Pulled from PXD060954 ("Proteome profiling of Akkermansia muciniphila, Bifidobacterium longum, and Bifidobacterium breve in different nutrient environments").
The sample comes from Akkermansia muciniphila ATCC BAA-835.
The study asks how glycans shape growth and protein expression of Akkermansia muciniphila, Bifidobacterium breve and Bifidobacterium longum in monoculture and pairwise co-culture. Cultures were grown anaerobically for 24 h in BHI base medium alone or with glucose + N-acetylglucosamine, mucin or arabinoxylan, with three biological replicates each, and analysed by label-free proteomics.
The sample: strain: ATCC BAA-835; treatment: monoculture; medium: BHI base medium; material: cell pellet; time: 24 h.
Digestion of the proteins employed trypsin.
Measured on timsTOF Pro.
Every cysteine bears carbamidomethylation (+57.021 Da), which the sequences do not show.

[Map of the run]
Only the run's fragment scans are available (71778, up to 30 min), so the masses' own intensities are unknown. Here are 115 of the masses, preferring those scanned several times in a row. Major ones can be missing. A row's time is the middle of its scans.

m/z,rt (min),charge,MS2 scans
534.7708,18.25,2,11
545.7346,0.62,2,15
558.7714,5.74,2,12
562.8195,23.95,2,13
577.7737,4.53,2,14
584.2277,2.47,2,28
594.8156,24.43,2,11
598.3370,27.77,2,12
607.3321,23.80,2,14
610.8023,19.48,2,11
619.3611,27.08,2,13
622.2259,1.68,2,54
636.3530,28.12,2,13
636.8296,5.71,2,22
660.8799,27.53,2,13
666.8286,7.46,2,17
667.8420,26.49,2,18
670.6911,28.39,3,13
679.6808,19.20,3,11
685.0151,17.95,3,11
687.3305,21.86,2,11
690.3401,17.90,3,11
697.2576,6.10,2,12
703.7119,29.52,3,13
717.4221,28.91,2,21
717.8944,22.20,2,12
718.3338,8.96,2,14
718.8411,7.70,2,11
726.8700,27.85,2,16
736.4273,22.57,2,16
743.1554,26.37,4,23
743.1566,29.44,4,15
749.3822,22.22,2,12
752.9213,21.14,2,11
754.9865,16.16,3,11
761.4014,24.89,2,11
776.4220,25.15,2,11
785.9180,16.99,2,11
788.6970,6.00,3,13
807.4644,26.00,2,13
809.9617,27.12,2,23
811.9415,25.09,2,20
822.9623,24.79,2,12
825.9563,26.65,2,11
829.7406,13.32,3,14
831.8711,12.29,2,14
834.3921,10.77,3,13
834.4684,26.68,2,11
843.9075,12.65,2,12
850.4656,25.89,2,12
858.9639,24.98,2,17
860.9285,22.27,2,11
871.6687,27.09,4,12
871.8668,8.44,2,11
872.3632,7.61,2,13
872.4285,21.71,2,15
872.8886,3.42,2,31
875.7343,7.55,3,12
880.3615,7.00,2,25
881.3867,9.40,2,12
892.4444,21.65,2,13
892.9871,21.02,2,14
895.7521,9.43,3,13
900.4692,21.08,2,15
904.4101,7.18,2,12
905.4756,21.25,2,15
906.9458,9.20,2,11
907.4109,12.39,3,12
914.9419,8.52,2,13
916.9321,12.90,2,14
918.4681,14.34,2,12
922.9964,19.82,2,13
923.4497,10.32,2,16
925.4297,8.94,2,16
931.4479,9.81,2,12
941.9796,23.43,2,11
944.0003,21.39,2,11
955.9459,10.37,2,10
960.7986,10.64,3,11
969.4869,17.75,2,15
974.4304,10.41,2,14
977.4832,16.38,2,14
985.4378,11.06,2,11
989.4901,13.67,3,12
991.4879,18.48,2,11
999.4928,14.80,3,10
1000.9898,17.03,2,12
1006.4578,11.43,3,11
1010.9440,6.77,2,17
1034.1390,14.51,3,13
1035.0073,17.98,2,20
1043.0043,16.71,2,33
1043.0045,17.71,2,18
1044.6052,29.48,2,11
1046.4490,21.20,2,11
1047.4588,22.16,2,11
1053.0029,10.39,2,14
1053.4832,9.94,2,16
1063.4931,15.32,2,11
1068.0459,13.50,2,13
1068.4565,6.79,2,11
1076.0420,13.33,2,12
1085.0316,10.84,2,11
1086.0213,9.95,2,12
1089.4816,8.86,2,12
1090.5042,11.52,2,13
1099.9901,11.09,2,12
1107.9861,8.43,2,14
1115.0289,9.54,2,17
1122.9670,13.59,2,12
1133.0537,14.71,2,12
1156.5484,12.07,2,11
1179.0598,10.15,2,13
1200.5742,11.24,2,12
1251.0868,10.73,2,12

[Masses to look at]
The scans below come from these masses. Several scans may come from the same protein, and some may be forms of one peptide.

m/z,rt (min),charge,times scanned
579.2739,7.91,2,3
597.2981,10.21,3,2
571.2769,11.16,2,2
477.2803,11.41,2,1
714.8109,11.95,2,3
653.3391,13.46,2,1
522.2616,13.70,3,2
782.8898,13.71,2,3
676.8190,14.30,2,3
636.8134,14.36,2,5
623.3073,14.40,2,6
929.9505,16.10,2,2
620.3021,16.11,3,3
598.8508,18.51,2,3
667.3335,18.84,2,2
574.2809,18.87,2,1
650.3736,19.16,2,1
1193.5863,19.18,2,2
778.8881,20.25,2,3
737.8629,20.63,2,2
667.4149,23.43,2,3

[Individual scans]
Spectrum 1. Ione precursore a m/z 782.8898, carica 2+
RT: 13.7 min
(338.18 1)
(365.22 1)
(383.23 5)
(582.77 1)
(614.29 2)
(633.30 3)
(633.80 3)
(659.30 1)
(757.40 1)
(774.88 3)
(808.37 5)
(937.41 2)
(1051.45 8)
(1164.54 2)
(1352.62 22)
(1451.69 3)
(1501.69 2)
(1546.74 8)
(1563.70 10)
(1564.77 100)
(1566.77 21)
Best hit: LVSTINEGHFEYR (confidence 99%)
Interpreted peaks: 338.18 y2 | 383.23 b4-H2O | 582.77 y9++ | 614.29 y4 | 633.30 y10++ | 633.80 y10++ isotope | 757.40 b7 | 808.37 y6 | 937.41 y7 | 1051.45 y8 | 1164.54 y9 | 1352.62 y11 | 1451.69 y12 | 1564.77 prec

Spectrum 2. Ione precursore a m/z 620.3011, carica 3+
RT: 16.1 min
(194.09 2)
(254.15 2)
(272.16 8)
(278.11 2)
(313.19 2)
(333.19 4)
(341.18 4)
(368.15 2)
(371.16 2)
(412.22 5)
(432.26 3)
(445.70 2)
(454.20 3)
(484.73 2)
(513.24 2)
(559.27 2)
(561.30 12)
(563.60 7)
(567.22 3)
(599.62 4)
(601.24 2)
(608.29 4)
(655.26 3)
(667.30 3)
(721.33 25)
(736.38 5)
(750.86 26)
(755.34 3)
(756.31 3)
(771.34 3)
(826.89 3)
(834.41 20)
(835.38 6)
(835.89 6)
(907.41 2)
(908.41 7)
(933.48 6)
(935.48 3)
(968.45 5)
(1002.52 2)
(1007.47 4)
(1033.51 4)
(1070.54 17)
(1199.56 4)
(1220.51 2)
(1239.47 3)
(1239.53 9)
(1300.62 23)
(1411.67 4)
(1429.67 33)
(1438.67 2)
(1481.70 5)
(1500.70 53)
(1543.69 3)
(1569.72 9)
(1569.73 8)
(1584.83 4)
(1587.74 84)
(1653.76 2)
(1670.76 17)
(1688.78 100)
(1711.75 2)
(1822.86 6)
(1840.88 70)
Best hit: GLTSAETEHVLCEVSAR (confidence 99%)
Interpreted peaks: 254.15 b3-H2O | 272.16 b3 | 333.19 y3 | 341.18 b4-H2O | 368.15 internal TEH | 412.22 b5-H2O | 432.26 y4 | 513.24 b10++ | 559.27 b6 | 561.30 y5 | 563.60 y15+++ | 721.33 y6 | 750.86 y13++ | 771.34 b8-H2O | 834.41 y7 | 835.89 y15-H2O++ | 908.41 b9-H2O | 933.48 y8 | 1007.47 b10-H2O | 1070.54 y9 | 1300.62 y11 | 1411.67 y12-H2O | 1429.67 y12 | 1500.70 y13 | 1569.73 y14-H2O | 1587.74 y14 | 1670.76 y15-H2O | 1688.78 y15

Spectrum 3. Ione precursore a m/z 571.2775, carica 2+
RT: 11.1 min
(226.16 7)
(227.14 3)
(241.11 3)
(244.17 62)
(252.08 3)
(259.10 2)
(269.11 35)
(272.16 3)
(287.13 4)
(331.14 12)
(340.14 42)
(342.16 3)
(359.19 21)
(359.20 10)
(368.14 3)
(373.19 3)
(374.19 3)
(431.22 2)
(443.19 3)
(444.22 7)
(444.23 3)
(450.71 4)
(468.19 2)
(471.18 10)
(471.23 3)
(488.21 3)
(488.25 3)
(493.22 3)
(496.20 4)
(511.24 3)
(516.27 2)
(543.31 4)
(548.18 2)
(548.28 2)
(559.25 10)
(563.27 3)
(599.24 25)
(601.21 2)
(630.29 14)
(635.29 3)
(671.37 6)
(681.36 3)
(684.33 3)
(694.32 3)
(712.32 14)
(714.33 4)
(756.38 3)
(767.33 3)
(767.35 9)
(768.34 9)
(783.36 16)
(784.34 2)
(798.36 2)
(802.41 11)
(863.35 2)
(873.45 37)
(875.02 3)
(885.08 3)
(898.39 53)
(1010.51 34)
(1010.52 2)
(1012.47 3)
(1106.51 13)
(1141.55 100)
Best hit: MHAMQLADPK (confidence 99%)
Interpreted peaks: 227.14 y2-NH3 | 241.11 a2 | 244.17 y2 | 269.11 b2 | 272.16 y5++ | 331.14 internal AMQ | 340.14 b3 | 342.16 y3-NH3 | 359.19 y3 | 373.19 internal MQL | 443.19 a4 | 444.22 internal AMQL | 471.18 b4 | 543.31 y5 | 599.24 b5 | 671.37 y6 | 684.33 a6 | 694.32 b6-H2O | 712.32 b6 | 783.36 b7 | 802.41 y7 | 873.45 y8 | 898.39 b8 | 1010.51 y9 | 1141.55 prec

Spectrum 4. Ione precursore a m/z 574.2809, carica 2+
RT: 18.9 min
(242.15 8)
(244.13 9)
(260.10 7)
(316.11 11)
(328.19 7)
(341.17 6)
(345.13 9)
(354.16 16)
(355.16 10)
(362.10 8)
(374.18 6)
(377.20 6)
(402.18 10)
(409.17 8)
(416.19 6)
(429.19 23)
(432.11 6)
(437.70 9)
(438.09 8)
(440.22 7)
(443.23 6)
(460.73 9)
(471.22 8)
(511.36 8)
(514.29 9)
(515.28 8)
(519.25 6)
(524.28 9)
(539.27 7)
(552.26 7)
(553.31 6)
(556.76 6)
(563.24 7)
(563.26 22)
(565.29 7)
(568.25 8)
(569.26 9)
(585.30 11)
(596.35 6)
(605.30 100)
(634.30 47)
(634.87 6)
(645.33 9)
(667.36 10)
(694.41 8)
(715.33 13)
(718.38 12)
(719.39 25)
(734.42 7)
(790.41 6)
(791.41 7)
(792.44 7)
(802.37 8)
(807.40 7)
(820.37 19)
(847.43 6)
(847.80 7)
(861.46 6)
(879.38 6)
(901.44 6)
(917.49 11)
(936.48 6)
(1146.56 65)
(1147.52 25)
Best hit: LDVWAGETEK (confidence 60%)
Interpreted peaks: 328.19 b3 | 377.20 y3 | 402.18 y7-NH3++ | 563.26 y5 | 565.29 prec-H2O++ | 585.30 b5 | 634.30 y6 | 802.37 y7-H2O | 820.37 y7 | 901.44 y8-H2O

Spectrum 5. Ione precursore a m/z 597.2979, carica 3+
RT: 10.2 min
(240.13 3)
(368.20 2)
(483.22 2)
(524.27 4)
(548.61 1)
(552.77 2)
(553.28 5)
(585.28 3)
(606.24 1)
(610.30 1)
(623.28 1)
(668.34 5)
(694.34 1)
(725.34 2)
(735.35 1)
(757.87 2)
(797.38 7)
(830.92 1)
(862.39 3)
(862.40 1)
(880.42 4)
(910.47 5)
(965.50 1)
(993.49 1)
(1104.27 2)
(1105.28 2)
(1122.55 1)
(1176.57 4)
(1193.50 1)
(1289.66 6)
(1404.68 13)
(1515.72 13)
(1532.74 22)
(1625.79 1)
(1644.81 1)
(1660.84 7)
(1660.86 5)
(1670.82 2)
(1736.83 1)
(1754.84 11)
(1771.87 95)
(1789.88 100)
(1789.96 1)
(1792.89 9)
Best hit: EKQDLEHLENLHER (confidence 99%)
Interpreted peaks: 240.13 b2-H2O | 368.20 b3-H2O | 483.22 b4-H2O | 524.27 y8++ | 552.77 b9-H2O++ | 668.34 y5 | 694.34 y11-NH3++ | 725.34 b6-H2O | 735.35 b12-NH3++ | 757.87 y12-H2O++ | 797.38 y6 | 830.92 y13++ | 862.40 b7-H2O | 880.42 b7 | 910.47 y7 | 965.50 a8 | 993.49 b8 | 1122.55 b9 | 1176.57 y9 | 1289.66 y10 | 1404.68 y11 | 1515.72 y12-NH3 | 1532.74 y12 | 1660.84 y13 | 1789.88 prec

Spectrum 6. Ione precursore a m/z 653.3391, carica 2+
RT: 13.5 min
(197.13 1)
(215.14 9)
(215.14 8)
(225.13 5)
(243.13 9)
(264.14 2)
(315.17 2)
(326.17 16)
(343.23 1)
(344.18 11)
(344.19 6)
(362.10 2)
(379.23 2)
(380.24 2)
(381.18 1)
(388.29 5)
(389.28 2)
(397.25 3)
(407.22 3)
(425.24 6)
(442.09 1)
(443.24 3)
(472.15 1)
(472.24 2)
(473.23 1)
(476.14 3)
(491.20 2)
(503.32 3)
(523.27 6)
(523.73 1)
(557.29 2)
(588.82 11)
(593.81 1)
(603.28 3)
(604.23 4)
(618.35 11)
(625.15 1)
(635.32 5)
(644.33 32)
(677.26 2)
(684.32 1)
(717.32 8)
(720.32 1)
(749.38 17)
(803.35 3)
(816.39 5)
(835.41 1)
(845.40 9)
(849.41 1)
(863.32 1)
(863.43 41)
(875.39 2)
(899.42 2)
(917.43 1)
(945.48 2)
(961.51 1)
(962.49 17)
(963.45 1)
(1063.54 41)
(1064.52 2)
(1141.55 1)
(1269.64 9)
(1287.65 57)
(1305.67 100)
Best hit: ELTVNMDDKLK (confidence 99%)
Interpreted peaks: 215.14 a2 | 225.13 b2-H2O | 243.13 b2 | 315.17 internal TVN | 326.17 b3-H2O | 344.18 b3 | 388.29 y3 | 425.24 b4-H2O | 443.24 b4 | 472.24 internal DDKL | 473.23 y8-NH3++ | 476.14 internal NMDD | 503.32 y4 | 523.27 y9-H2O++ | 557.29 b5 | 588.82 y10++ | 618.35 y5 | 644.33 prec-H2O++ | 749.38 y6 | 803.35 b7 | 863.43 y7 | 962.49 y8 | 1063.54 y9 | 1141.55 b10-H2O | 1305.67 prec

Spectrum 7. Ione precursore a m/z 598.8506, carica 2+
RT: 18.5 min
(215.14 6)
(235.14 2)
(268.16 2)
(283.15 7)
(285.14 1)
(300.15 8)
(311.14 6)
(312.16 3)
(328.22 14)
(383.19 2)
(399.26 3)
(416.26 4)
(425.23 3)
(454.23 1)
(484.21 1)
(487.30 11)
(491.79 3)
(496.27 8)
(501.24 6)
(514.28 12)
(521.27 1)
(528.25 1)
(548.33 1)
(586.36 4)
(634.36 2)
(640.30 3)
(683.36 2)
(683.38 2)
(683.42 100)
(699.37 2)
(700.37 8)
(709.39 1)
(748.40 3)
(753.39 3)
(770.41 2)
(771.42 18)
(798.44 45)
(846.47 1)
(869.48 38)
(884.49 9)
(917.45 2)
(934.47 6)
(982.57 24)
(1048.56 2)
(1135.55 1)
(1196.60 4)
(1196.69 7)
Best hit: TLLADPVAAAVR (confidence 99%)
Interpreted peaks: 215.14 b2 | 268.16 internal PVA | 300.15 internal LAD | 328.22 b3 | 383.19 internal ADPV | 399.26 b4 | 416.26 y4 | 487.30 y5 | 491.79 y10++ | 496.27 b5-H2O | 514.28 b5 | 548.33 y11++ | 586.36 y6 | 683.42 y7 | 798.44 y8 | 869.48 y9 | 982.57 y10 | 1196.69 prec

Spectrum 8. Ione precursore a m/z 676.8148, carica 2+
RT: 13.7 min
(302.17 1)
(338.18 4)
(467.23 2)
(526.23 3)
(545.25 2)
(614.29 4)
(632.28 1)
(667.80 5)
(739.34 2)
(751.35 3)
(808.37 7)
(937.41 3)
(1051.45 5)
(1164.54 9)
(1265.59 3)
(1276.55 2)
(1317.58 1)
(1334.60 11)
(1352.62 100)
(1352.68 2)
Against scan 1, the neutral mass is about 212.15 Da lighter. Shared peaks include scan 1's y2, y4, y6, y7, y8 and y9. Moved by the same mass: scan 1's b7 to 545.25 (b5 here).
Best hit: STINEGHFEYR (confidence 99%)
Interpreted peaks: 302.17 b3 | 338.18 y2 | 467.23 y3 | 526.23 y8++ | 545.25 b5 | 614.29 y4 | 667.80 prec-H2O++ | 739.34 b7 | 751.35 y5 | 808.37 y6 | 937.41 y7 | 1051.45 y8 | 1164.54 y9 | 1265.59 y10 | 1352.62 prec

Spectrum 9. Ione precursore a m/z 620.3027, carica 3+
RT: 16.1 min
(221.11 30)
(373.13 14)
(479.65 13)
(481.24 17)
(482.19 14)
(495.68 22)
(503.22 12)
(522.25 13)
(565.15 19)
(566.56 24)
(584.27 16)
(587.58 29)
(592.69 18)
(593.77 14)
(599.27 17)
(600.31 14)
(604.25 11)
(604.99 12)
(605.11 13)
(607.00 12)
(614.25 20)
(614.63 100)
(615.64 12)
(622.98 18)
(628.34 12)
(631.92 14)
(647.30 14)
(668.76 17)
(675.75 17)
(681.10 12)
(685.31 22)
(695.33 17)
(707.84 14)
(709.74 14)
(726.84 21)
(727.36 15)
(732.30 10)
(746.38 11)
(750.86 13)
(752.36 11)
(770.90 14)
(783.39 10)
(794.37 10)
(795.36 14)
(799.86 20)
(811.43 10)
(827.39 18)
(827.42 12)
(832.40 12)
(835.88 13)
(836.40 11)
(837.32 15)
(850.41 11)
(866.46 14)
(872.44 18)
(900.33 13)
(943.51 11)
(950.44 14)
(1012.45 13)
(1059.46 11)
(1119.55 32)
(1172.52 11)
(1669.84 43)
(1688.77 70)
Best hit: GLTSAETEHVLCEVSAR (confidence 90%)
Interpreted peaks: 600.31 y10++ | 614.63 prec-NH3+++ | 750.86 y13++ | 794.37 y14++ | 835.88 y15-H2O++ | 836.40 y15-NH3++ | 1688.77 y15

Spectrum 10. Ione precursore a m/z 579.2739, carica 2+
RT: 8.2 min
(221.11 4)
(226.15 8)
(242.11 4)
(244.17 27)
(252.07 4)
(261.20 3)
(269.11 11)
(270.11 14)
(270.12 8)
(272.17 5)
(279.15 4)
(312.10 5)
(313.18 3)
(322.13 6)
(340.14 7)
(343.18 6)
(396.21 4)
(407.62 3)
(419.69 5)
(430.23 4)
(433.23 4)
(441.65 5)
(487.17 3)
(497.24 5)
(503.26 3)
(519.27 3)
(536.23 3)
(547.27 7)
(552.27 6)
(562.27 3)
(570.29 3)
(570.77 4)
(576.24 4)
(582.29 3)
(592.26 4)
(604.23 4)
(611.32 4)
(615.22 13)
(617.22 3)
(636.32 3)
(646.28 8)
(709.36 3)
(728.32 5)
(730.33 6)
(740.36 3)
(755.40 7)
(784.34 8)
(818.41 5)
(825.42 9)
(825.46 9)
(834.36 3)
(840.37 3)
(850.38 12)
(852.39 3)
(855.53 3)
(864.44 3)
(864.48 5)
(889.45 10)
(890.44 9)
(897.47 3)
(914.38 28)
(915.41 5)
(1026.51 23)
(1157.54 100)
Compared with scan 3, this peptide measures about 15.99 Da heavier. Recurring here: that scan's b2, b3 and y2. Moved by the same mass: scan 3's b4 to 487.17, b6 to 728.32, b8 to 914.38, y7 to 818.41, y8 to 889.45.
Best hit: MHAM(ox)QLADPK (confidence 99%)
Interpreted peaks: 226.15 y2-H2O | 244.17 y2 | 269.11 b2 | 322.13 b3-H2O | 340.14 b3 | 430.23 y4 | 487.17 b4 | 547.27 prec-CH4SO++ | 570.77 prec-NH3++ | 728.32 b6 | 818.41 y7 | 850.38 b8-CH4SO | 889.45 y8 | 914.38 b8 | 1026.51 y9 | 1157.54 prec

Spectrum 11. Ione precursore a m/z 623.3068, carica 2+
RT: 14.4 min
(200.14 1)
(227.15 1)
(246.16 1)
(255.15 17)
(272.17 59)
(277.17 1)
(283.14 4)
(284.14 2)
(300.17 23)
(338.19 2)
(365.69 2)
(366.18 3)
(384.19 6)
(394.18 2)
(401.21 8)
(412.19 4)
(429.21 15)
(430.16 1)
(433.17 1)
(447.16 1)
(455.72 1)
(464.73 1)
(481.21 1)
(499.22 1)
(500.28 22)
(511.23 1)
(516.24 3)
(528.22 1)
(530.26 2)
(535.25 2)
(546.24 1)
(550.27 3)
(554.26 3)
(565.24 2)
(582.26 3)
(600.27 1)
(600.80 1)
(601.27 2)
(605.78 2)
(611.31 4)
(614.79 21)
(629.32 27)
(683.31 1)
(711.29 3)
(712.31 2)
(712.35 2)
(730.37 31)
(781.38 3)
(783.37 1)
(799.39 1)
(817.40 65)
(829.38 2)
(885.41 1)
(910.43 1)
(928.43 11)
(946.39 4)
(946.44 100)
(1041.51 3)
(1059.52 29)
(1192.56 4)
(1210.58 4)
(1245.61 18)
Best hit: WLESTEVEPR (confidence 99%)
Interpreted peaks: 300.17 b2 | 365.69 y6++ | 384.19 y3-NH3 | 401.21 y3 | 429.21 b3 | 500.28 y4 | 516.24 b4 | 530.26 y9++ | 611.31 y5-H2O | 614.79 prec-NH3++ | 629.32 y5 | 712.35 y6-H2O | 730.37 y6 | 799.39 y7-H2O | 817.40 y7 | 928.43 y8-H2O | 946.44 y8 | 1041.51 y9-H2O | 1059.52 y9 | 1245.61 prec

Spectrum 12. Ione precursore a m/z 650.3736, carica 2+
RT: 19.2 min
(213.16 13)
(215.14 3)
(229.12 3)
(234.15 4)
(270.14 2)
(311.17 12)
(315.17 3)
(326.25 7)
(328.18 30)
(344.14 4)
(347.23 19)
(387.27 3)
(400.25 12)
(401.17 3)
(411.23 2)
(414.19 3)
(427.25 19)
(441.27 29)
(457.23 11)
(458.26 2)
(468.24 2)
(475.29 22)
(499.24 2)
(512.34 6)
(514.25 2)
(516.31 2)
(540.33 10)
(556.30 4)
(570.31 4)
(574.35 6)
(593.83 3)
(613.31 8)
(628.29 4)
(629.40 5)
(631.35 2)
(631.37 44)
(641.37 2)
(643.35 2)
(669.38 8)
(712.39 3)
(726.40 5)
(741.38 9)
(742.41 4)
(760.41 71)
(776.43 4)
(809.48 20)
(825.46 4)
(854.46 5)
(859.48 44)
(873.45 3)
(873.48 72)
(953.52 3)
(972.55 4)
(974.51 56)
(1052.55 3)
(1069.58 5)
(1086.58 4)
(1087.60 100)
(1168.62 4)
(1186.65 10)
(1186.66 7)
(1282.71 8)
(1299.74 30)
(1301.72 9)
Best hit: IVIDVEGVQLSK (confidence 90%)
Interpreted peaks: 213.16 b2 | 234.15 y2 | 326.25 b3 | 328.18 internal VID | 344.14 internal DVE | 347.23 y3 | 401.17 internal DVEG | 414.19 internal EGVQ | 441.27 b4 | 457.23 internal IDVE | 458.26 y4-NH3 | 475.29 y4 | 512.34 a5 | 540.33 b5 | 574.35 y5 | 593.83 y11++ | 631.37 y6 | 641.37 prec-H2O++ | 669.38 b6 | 726.40 b7 | 742.41 y7-H2O | 760.41 y7 | 825.46 b8 | 859.48 y8 | 953.52 b9 | 974.51 y9 | 1069.58 y10-H2O | 1087.60 y10 | 1186.66 y11 | 1299.74 prec
Likely co-fragmented peptide: LTNVPM(ox)LEVLR, 2+, precursor 650.86. Ions: 215.14 b2 | 387.27 y3 | 516.31 y4 | 629.40 y5 | 776.43 y6 | 873.48 y7 | 972.55 y8 | 1086.58 y9

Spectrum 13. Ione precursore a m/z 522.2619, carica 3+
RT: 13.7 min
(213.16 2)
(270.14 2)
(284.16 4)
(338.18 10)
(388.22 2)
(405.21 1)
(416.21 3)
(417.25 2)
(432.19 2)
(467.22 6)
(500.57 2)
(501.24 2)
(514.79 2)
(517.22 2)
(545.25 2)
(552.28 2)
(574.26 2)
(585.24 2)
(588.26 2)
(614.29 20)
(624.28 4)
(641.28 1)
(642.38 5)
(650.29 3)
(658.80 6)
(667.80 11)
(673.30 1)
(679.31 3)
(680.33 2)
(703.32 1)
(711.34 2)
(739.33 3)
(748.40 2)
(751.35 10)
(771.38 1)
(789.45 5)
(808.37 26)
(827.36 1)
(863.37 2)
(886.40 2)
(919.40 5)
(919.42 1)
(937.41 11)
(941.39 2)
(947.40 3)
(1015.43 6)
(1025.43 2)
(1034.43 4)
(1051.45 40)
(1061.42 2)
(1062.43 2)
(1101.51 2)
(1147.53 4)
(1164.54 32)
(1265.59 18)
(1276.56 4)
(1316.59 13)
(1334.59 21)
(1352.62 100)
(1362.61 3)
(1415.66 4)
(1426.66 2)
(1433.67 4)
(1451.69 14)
The same neutral mass as scan 1, at another charge and at about the same time. Shared peaks include that scan's y2, y4, y6, y7, y8, y9, y11 and y12.
Best hit: LVSTINEGHFEYR (confidence 99%)
Interpreted peaks: 338.18 y2 | 416.21 internal STIN | 467.22 y3 | 574.26 y9-NH3++ | 614.29 y4 | 667.80 y11-H2O++ | 751.35 y5 | 808.37 y6 | 919.40 y7-H2O | 937.41 y7 | 1034.43 y8-NH3 | 1051.45 y8 | 1164.54 y9 | 1265.59 y10 | 1352.62 y11 | 1433.67 y12-H2O | 1451.69 y12

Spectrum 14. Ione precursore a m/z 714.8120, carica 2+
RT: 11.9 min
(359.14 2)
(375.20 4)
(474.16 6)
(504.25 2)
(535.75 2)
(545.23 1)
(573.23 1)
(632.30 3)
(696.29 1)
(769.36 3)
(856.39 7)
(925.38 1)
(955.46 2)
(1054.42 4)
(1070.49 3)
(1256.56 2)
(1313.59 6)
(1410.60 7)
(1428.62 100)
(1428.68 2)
Best hit: DGWDVSHQEPMK (confidence 99%)
Interpreted peaks: 359.14 b3 | 375.20 y3 | 474.16 b4 | 504.25 y4 | 535.75 y9++ | 545.23 a5 | 573.23 b5 | 632.30 y5 | 769.36 y6 | 856.39 y7 | 925.38 b8 | 955.46 y8 | 1054.42 b9 | 1070.49 y9 | 1256.56 y10 | 1313.59 y11 | 1428.62 prec

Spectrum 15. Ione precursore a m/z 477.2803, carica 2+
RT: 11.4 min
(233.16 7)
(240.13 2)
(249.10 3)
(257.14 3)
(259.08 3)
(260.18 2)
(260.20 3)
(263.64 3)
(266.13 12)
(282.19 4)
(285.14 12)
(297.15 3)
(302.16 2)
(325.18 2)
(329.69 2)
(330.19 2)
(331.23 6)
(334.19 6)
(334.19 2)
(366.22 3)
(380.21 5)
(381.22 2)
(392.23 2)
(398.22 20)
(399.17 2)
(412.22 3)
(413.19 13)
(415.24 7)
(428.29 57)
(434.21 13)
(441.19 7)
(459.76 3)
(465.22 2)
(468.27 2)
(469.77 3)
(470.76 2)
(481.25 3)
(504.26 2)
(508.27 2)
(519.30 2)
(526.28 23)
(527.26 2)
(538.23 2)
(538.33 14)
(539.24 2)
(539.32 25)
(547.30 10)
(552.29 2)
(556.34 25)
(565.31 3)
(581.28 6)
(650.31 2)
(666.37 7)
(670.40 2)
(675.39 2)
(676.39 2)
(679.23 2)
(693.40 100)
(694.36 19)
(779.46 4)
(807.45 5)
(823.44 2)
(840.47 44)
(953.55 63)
Best hit: LFHQPALK (confidence 99%)
Interpreted peaks: 233.16 a2 | 257.14 internal FH-CO | 260.20 y2 | 263.64 b4++ | 266.13 internal HQ | 285.14 internal FH | 297.15 internal QPA | 331.23 y3 | 380.21 b3-H2O | 398.22 b3 | 412.22 y7-NH3++ | 413.19 internal FHQ | 428.29 y4 | 434.21 internal HQPA | 468.27 prec-H2O++ | 508.27 b4-H2O | 526.28 b4 | 539.32 y5-NH3 | 556.34 y5 | 666.37 a6 | 693.40 y6 | 694.36 b6 | 779.46 a7 | 807.45 b7 | 823.44 y7-NH3 | 840.47 y7 | 953.55 prec

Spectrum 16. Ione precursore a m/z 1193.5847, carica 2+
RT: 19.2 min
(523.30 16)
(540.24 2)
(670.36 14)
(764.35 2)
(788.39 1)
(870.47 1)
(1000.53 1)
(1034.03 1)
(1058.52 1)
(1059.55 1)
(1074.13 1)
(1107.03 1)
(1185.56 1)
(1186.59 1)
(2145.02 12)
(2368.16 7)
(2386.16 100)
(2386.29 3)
Best hit: QLPGQQELYQSDETVFPGPPR (confidence 60%)
Interpreted peaks: 523.30 y5 | 540.24 internal PGQQE | 670.36 y6 | 764.35 b7-NH3 | 870.47 y8 | 2145.02 y19 | 2386.16 prec

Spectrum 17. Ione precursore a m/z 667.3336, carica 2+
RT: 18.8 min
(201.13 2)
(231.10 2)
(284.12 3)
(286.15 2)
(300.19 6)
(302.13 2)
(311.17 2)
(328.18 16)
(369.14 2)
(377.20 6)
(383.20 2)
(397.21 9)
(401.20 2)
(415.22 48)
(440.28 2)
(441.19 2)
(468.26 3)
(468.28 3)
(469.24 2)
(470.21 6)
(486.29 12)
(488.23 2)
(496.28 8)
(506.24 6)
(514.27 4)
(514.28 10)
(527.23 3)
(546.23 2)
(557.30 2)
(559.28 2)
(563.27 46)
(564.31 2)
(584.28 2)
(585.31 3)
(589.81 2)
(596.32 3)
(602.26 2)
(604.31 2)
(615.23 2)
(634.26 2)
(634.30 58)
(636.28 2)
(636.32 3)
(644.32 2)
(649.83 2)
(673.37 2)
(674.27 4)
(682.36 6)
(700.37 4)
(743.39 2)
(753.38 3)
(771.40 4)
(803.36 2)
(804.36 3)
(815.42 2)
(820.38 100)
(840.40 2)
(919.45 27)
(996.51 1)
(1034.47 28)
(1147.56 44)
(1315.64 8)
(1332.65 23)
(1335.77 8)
Best hit: SVLDVWAGETEK (confidence 99%)
Interpreted peaks: 300.19 b3 | 328.18 internal VLD | 377.20 y3 | 397.21 b4-H2O | 415.22 b4 | 486.29 a5 | 488.23 y4-H2O | 496.28 b5-H2O | 506.24 y4 | 514.27 internal LDVW | 514.28 b5 | 546.23 y5-NH3 | 563.27 y5 | 634.30 y6 | 682.36 b6-H2O | 771.40 b7 | 820.38 y7 | 919.45 y8 | 1034.47 y9 | 1147.56 y10

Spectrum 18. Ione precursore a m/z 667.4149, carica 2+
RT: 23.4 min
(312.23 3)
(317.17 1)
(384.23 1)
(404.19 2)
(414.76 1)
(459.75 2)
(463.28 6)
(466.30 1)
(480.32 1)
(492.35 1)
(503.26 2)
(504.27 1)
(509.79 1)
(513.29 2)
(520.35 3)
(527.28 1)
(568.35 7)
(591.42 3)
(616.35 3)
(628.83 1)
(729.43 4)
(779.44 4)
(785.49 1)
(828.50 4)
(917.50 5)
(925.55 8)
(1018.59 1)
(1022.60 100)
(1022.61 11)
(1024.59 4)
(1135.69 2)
Best hit: VVIPPVLIVCPK (confidence 99%)
Interpreted peaks: 312.23 b3 | 404.19 y3 | 414.76 y7++ | 463.28 y8++ | 503.26 y4 | 520.35 internal PPVLI | 568.35 y10++ | 616.35 y5 | 729.43 y6 | 828.50 y7 | 925.55 y8 | 1022.61 y9 | 1135.69 y10

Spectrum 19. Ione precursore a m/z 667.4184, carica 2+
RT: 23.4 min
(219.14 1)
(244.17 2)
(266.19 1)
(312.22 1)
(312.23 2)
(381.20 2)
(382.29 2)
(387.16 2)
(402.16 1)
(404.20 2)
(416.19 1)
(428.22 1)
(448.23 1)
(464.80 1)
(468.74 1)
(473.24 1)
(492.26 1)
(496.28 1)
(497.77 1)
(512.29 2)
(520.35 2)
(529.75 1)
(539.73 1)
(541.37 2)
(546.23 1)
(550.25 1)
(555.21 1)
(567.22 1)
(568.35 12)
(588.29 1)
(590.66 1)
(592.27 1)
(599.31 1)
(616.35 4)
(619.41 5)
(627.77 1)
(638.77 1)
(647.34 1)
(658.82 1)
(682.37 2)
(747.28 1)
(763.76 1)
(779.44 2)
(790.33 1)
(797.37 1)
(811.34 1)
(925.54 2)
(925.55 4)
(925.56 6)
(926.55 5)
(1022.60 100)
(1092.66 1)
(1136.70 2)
Same precursor as scan 18 and at about the same time. The peaks in common include that scan's b3, y3, y5, y8, y9 and y10++.
Best hit: VVIPPVLIVCPK (confidence 99%)
Interpreted peaks: 244.17 y2 | 312.23 b3 | 404.20 y3 | 520.35 internal PPVLI | 568.35 y10++ | 616.35 y5 | 619.41 internal PPVLIV | 925.55 y8 | 1022.60 y9

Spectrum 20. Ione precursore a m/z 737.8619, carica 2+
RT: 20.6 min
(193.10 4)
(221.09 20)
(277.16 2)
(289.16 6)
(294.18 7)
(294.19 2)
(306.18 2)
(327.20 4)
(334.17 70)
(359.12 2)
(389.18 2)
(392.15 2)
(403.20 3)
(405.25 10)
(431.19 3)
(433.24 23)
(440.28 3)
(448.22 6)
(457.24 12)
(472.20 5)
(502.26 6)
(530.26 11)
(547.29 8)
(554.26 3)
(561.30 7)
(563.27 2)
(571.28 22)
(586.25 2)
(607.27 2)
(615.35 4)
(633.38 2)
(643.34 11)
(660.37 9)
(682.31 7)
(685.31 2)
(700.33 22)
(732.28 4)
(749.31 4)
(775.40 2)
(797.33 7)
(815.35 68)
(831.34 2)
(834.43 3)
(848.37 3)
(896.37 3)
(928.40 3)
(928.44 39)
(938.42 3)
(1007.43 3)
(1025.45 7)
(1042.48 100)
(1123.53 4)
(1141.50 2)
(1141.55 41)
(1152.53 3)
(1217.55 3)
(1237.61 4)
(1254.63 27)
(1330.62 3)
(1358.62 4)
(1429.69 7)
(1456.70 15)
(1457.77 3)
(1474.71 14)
Best hit: GYLVNLDENYFK (confidence 99%)
Interpreted peaks: 193.10 a2 | 221.09 b2 | 277.16 y2-NH3 | 294.18 y2 | 306.18 a3 | 327.20 internal LVN | 334.17 b3 | 359.12 internal DEN | 405.25 a4 | 433.24 b4 | 457.24 y3 | 472.20 internal NLDE | 530.26 b5-NH3 | 547.29 b5 | 554.26 y4-NH3 | 571.28 y4 | 643.34 b6-NH3 | 660.37 b6 | 700.33 y5 | 775.40 b7 | 815.35 y6 | 928.44 y7 | 1025.45 y8-NH3 | 1042.48 y8 | 1141.55 y9 | 1237.61 y10-NH3 | 1254.63 y10 | 1474.71 prec

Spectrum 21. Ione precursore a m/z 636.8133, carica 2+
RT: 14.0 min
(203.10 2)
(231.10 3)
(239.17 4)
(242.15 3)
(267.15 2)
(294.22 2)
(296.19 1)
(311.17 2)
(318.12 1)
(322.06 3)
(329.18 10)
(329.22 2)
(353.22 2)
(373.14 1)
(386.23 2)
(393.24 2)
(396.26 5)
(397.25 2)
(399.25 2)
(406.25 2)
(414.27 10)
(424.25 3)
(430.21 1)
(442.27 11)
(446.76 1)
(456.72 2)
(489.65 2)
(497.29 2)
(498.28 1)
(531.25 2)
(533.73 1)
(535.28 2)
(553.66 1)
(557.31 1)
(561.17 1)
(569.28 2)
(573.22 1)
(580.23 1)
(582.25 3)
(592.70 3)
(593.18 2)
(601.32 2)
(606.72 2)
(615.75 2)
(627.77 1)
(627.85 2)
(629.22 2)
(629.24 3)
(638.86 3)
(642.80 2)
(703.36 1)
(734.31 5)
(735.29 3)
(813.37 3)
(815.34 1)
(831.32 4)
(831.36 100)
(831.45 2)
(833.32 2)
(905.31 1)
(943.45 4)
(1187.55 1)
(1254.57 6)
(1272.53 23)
Best hit: IGASLPPSMEDR (confidence 90%)
Interpreted peaks: 242.15 b3 | 311.17 b4-H2O | 329.18 b4 | 414.27 a5 | 424.25 b5-H2O | 442.27 b5 | 734.31 y6 | 831.36 y7

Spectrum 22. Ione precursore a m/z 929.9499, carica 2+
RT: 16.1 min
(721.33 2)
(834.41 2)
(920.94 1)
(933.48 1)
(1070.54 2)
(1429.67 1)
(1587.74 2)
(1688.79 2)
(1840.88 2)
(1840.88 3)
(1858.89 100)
The same neutral mass as scan 2, at another charge and at about the same time. Shared peaks include that scan's y6, y7, y8, y9, y12, y14 and y15.
Best hit: GLTSAETEHVLCEVSAR (confidence 90%)
Interpreted peaks: 721.33 y6 | 834.41 y7 | 920.94 prec-H2O++ | 933.48 y8 | 1070.54 y9 | 1429.67 y12 | 1587.74 y14 | 1688.79 y15 | 1858.89 prec

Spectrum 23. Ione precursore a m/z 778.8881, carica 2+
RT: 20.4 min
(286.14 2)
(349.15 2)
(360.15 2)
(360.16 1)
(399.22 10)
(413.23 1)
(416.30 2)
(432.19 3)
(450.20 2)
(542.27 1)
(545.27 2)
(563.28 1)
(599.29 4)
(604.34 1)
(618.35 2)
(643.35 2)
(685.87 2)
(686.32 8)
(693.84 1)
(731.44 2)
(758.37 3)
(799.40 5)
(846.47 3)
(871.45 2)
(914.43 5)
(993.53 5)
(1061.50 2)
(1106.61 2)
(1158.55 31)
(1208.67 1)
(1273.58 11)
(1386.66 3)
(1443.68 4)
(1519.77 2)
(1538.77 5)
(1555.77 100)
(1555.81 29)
Best hit: LGLDPFDLSGETHR (confidence 99%)
Interpreted peaks: 286.14 internal GLD | 360.15 internal DPF | 399.22 b4 | 413.23 y3 | 542.27 y4 | 599.29 y5 | 643.35 b6 | 686.32 y6 | 693.84 y12++ | 758.37 b7 | 799.40 y7 | 871.45 b8 | 914.43 y8 | 1061.50 y9 | 1158.55 y10 | 1273.58 y11 | 1386.66 y12 | 1443.68 y13

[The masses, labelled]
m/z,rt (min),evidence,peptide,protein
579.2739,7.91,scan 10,MHAM(ox)QLADPK,Non-specific serine/threonine protein kinase (B2UMN1)
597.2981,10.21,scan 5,EKQDLEHLENLHER,Non-specific serine/threonine protein kinase (B2UMN1)
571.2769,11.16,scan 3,MHAMQLADPK,Non-specific serine/threonine protein kinase (B2UMN1)
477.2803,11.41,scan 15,LFHQPALK,Non-specific serine/threonine protein kinase (B2UMN1)
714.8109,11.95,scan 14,DGWDVSHQEPMK,Non-specific serine/threonine protein kinase (B2UMN1)
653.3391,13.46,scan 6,ELTVNMDDKLK,Non-specific serine/threonine protein kinase (B2UMN1)
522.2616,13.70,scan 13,LVSTINEGHFEYR,Non-specific serine/threonine protein kinase (B2UMN1)
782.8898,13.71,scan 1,LVSTINEGHFEYR,Non-specific serine/threonine protein kinase (B2UMN1)
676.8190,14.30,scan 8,STINEGHFEYR,Non-specific serine/threonine protein kinase (B2UMN1)
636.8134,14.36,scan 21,IGASLPPSMEDR,Non-specific serine/threonine protein kinase (B2UMN1)
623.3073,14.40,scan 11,WLESTEVEPR,Non-specific serine/threonine protein kinase (B2UMN1)
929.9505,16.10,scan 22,GLTSAETEHVLCEVSAR,Non-specific serine/threonine protein kinase (B2UMN1)
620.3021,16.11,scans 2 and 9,GLTSAETEHVLCEVSAR,Non-specific serine/threonine protein kinase (B2UMN1)
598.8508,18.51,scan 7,TLLADPVAAAVR,Non-specific serine/threonine protein kinase (B2UMN1)
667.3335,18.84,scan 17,SVLDVWAGETEK,Non-specific serine/threonine protein kinase (B2UMN1)
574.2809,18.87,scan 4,LDVWAGETEK (uncertain),"Non-specific serine/threonine protein kinase (B2UMN1), if the peptide is right"
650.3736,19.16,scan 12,IVIDVEGVQLSK,Non-specific serine/threonine protein kinase (B2UMN1)
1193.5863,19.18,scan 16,QLPGQQELYQSDETVFPGPPR (uncertain),"Non-specific serine/threonine protein kinase (B2UMN1), if the peptide is right"
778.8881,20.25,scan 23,LGLDPFDLSGETHR,Non-specific serine/threonine protein kinase (B2UMN1)
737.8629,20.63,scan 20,GYLVNLDENYFK,Non-specific serine/threonine protein kinase (B2UMN1)
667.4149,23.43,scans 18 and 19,VVIPPVLIVCPK,Non-specific serine/threonine protein kinase (B2UMN1)

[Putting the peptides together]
- Scans 1, 2, 3, 5, 6, 7, 8, 9, 10, 11, 12, 13, 14, 15, 17, 18, 19, 20, 21, 22 and 23: 16 peptides of Non-specific serine/threonine protein kinase (Amuc_1769, B2UMN1). These scans cover residues 245-257, 269-282, 324-343, 402-411, 431-442, 459-475, 488-499, 554-576, 591-602, 641-664 and 756-779 of its 1171 residues. Scans 4 and 16 may belong here too.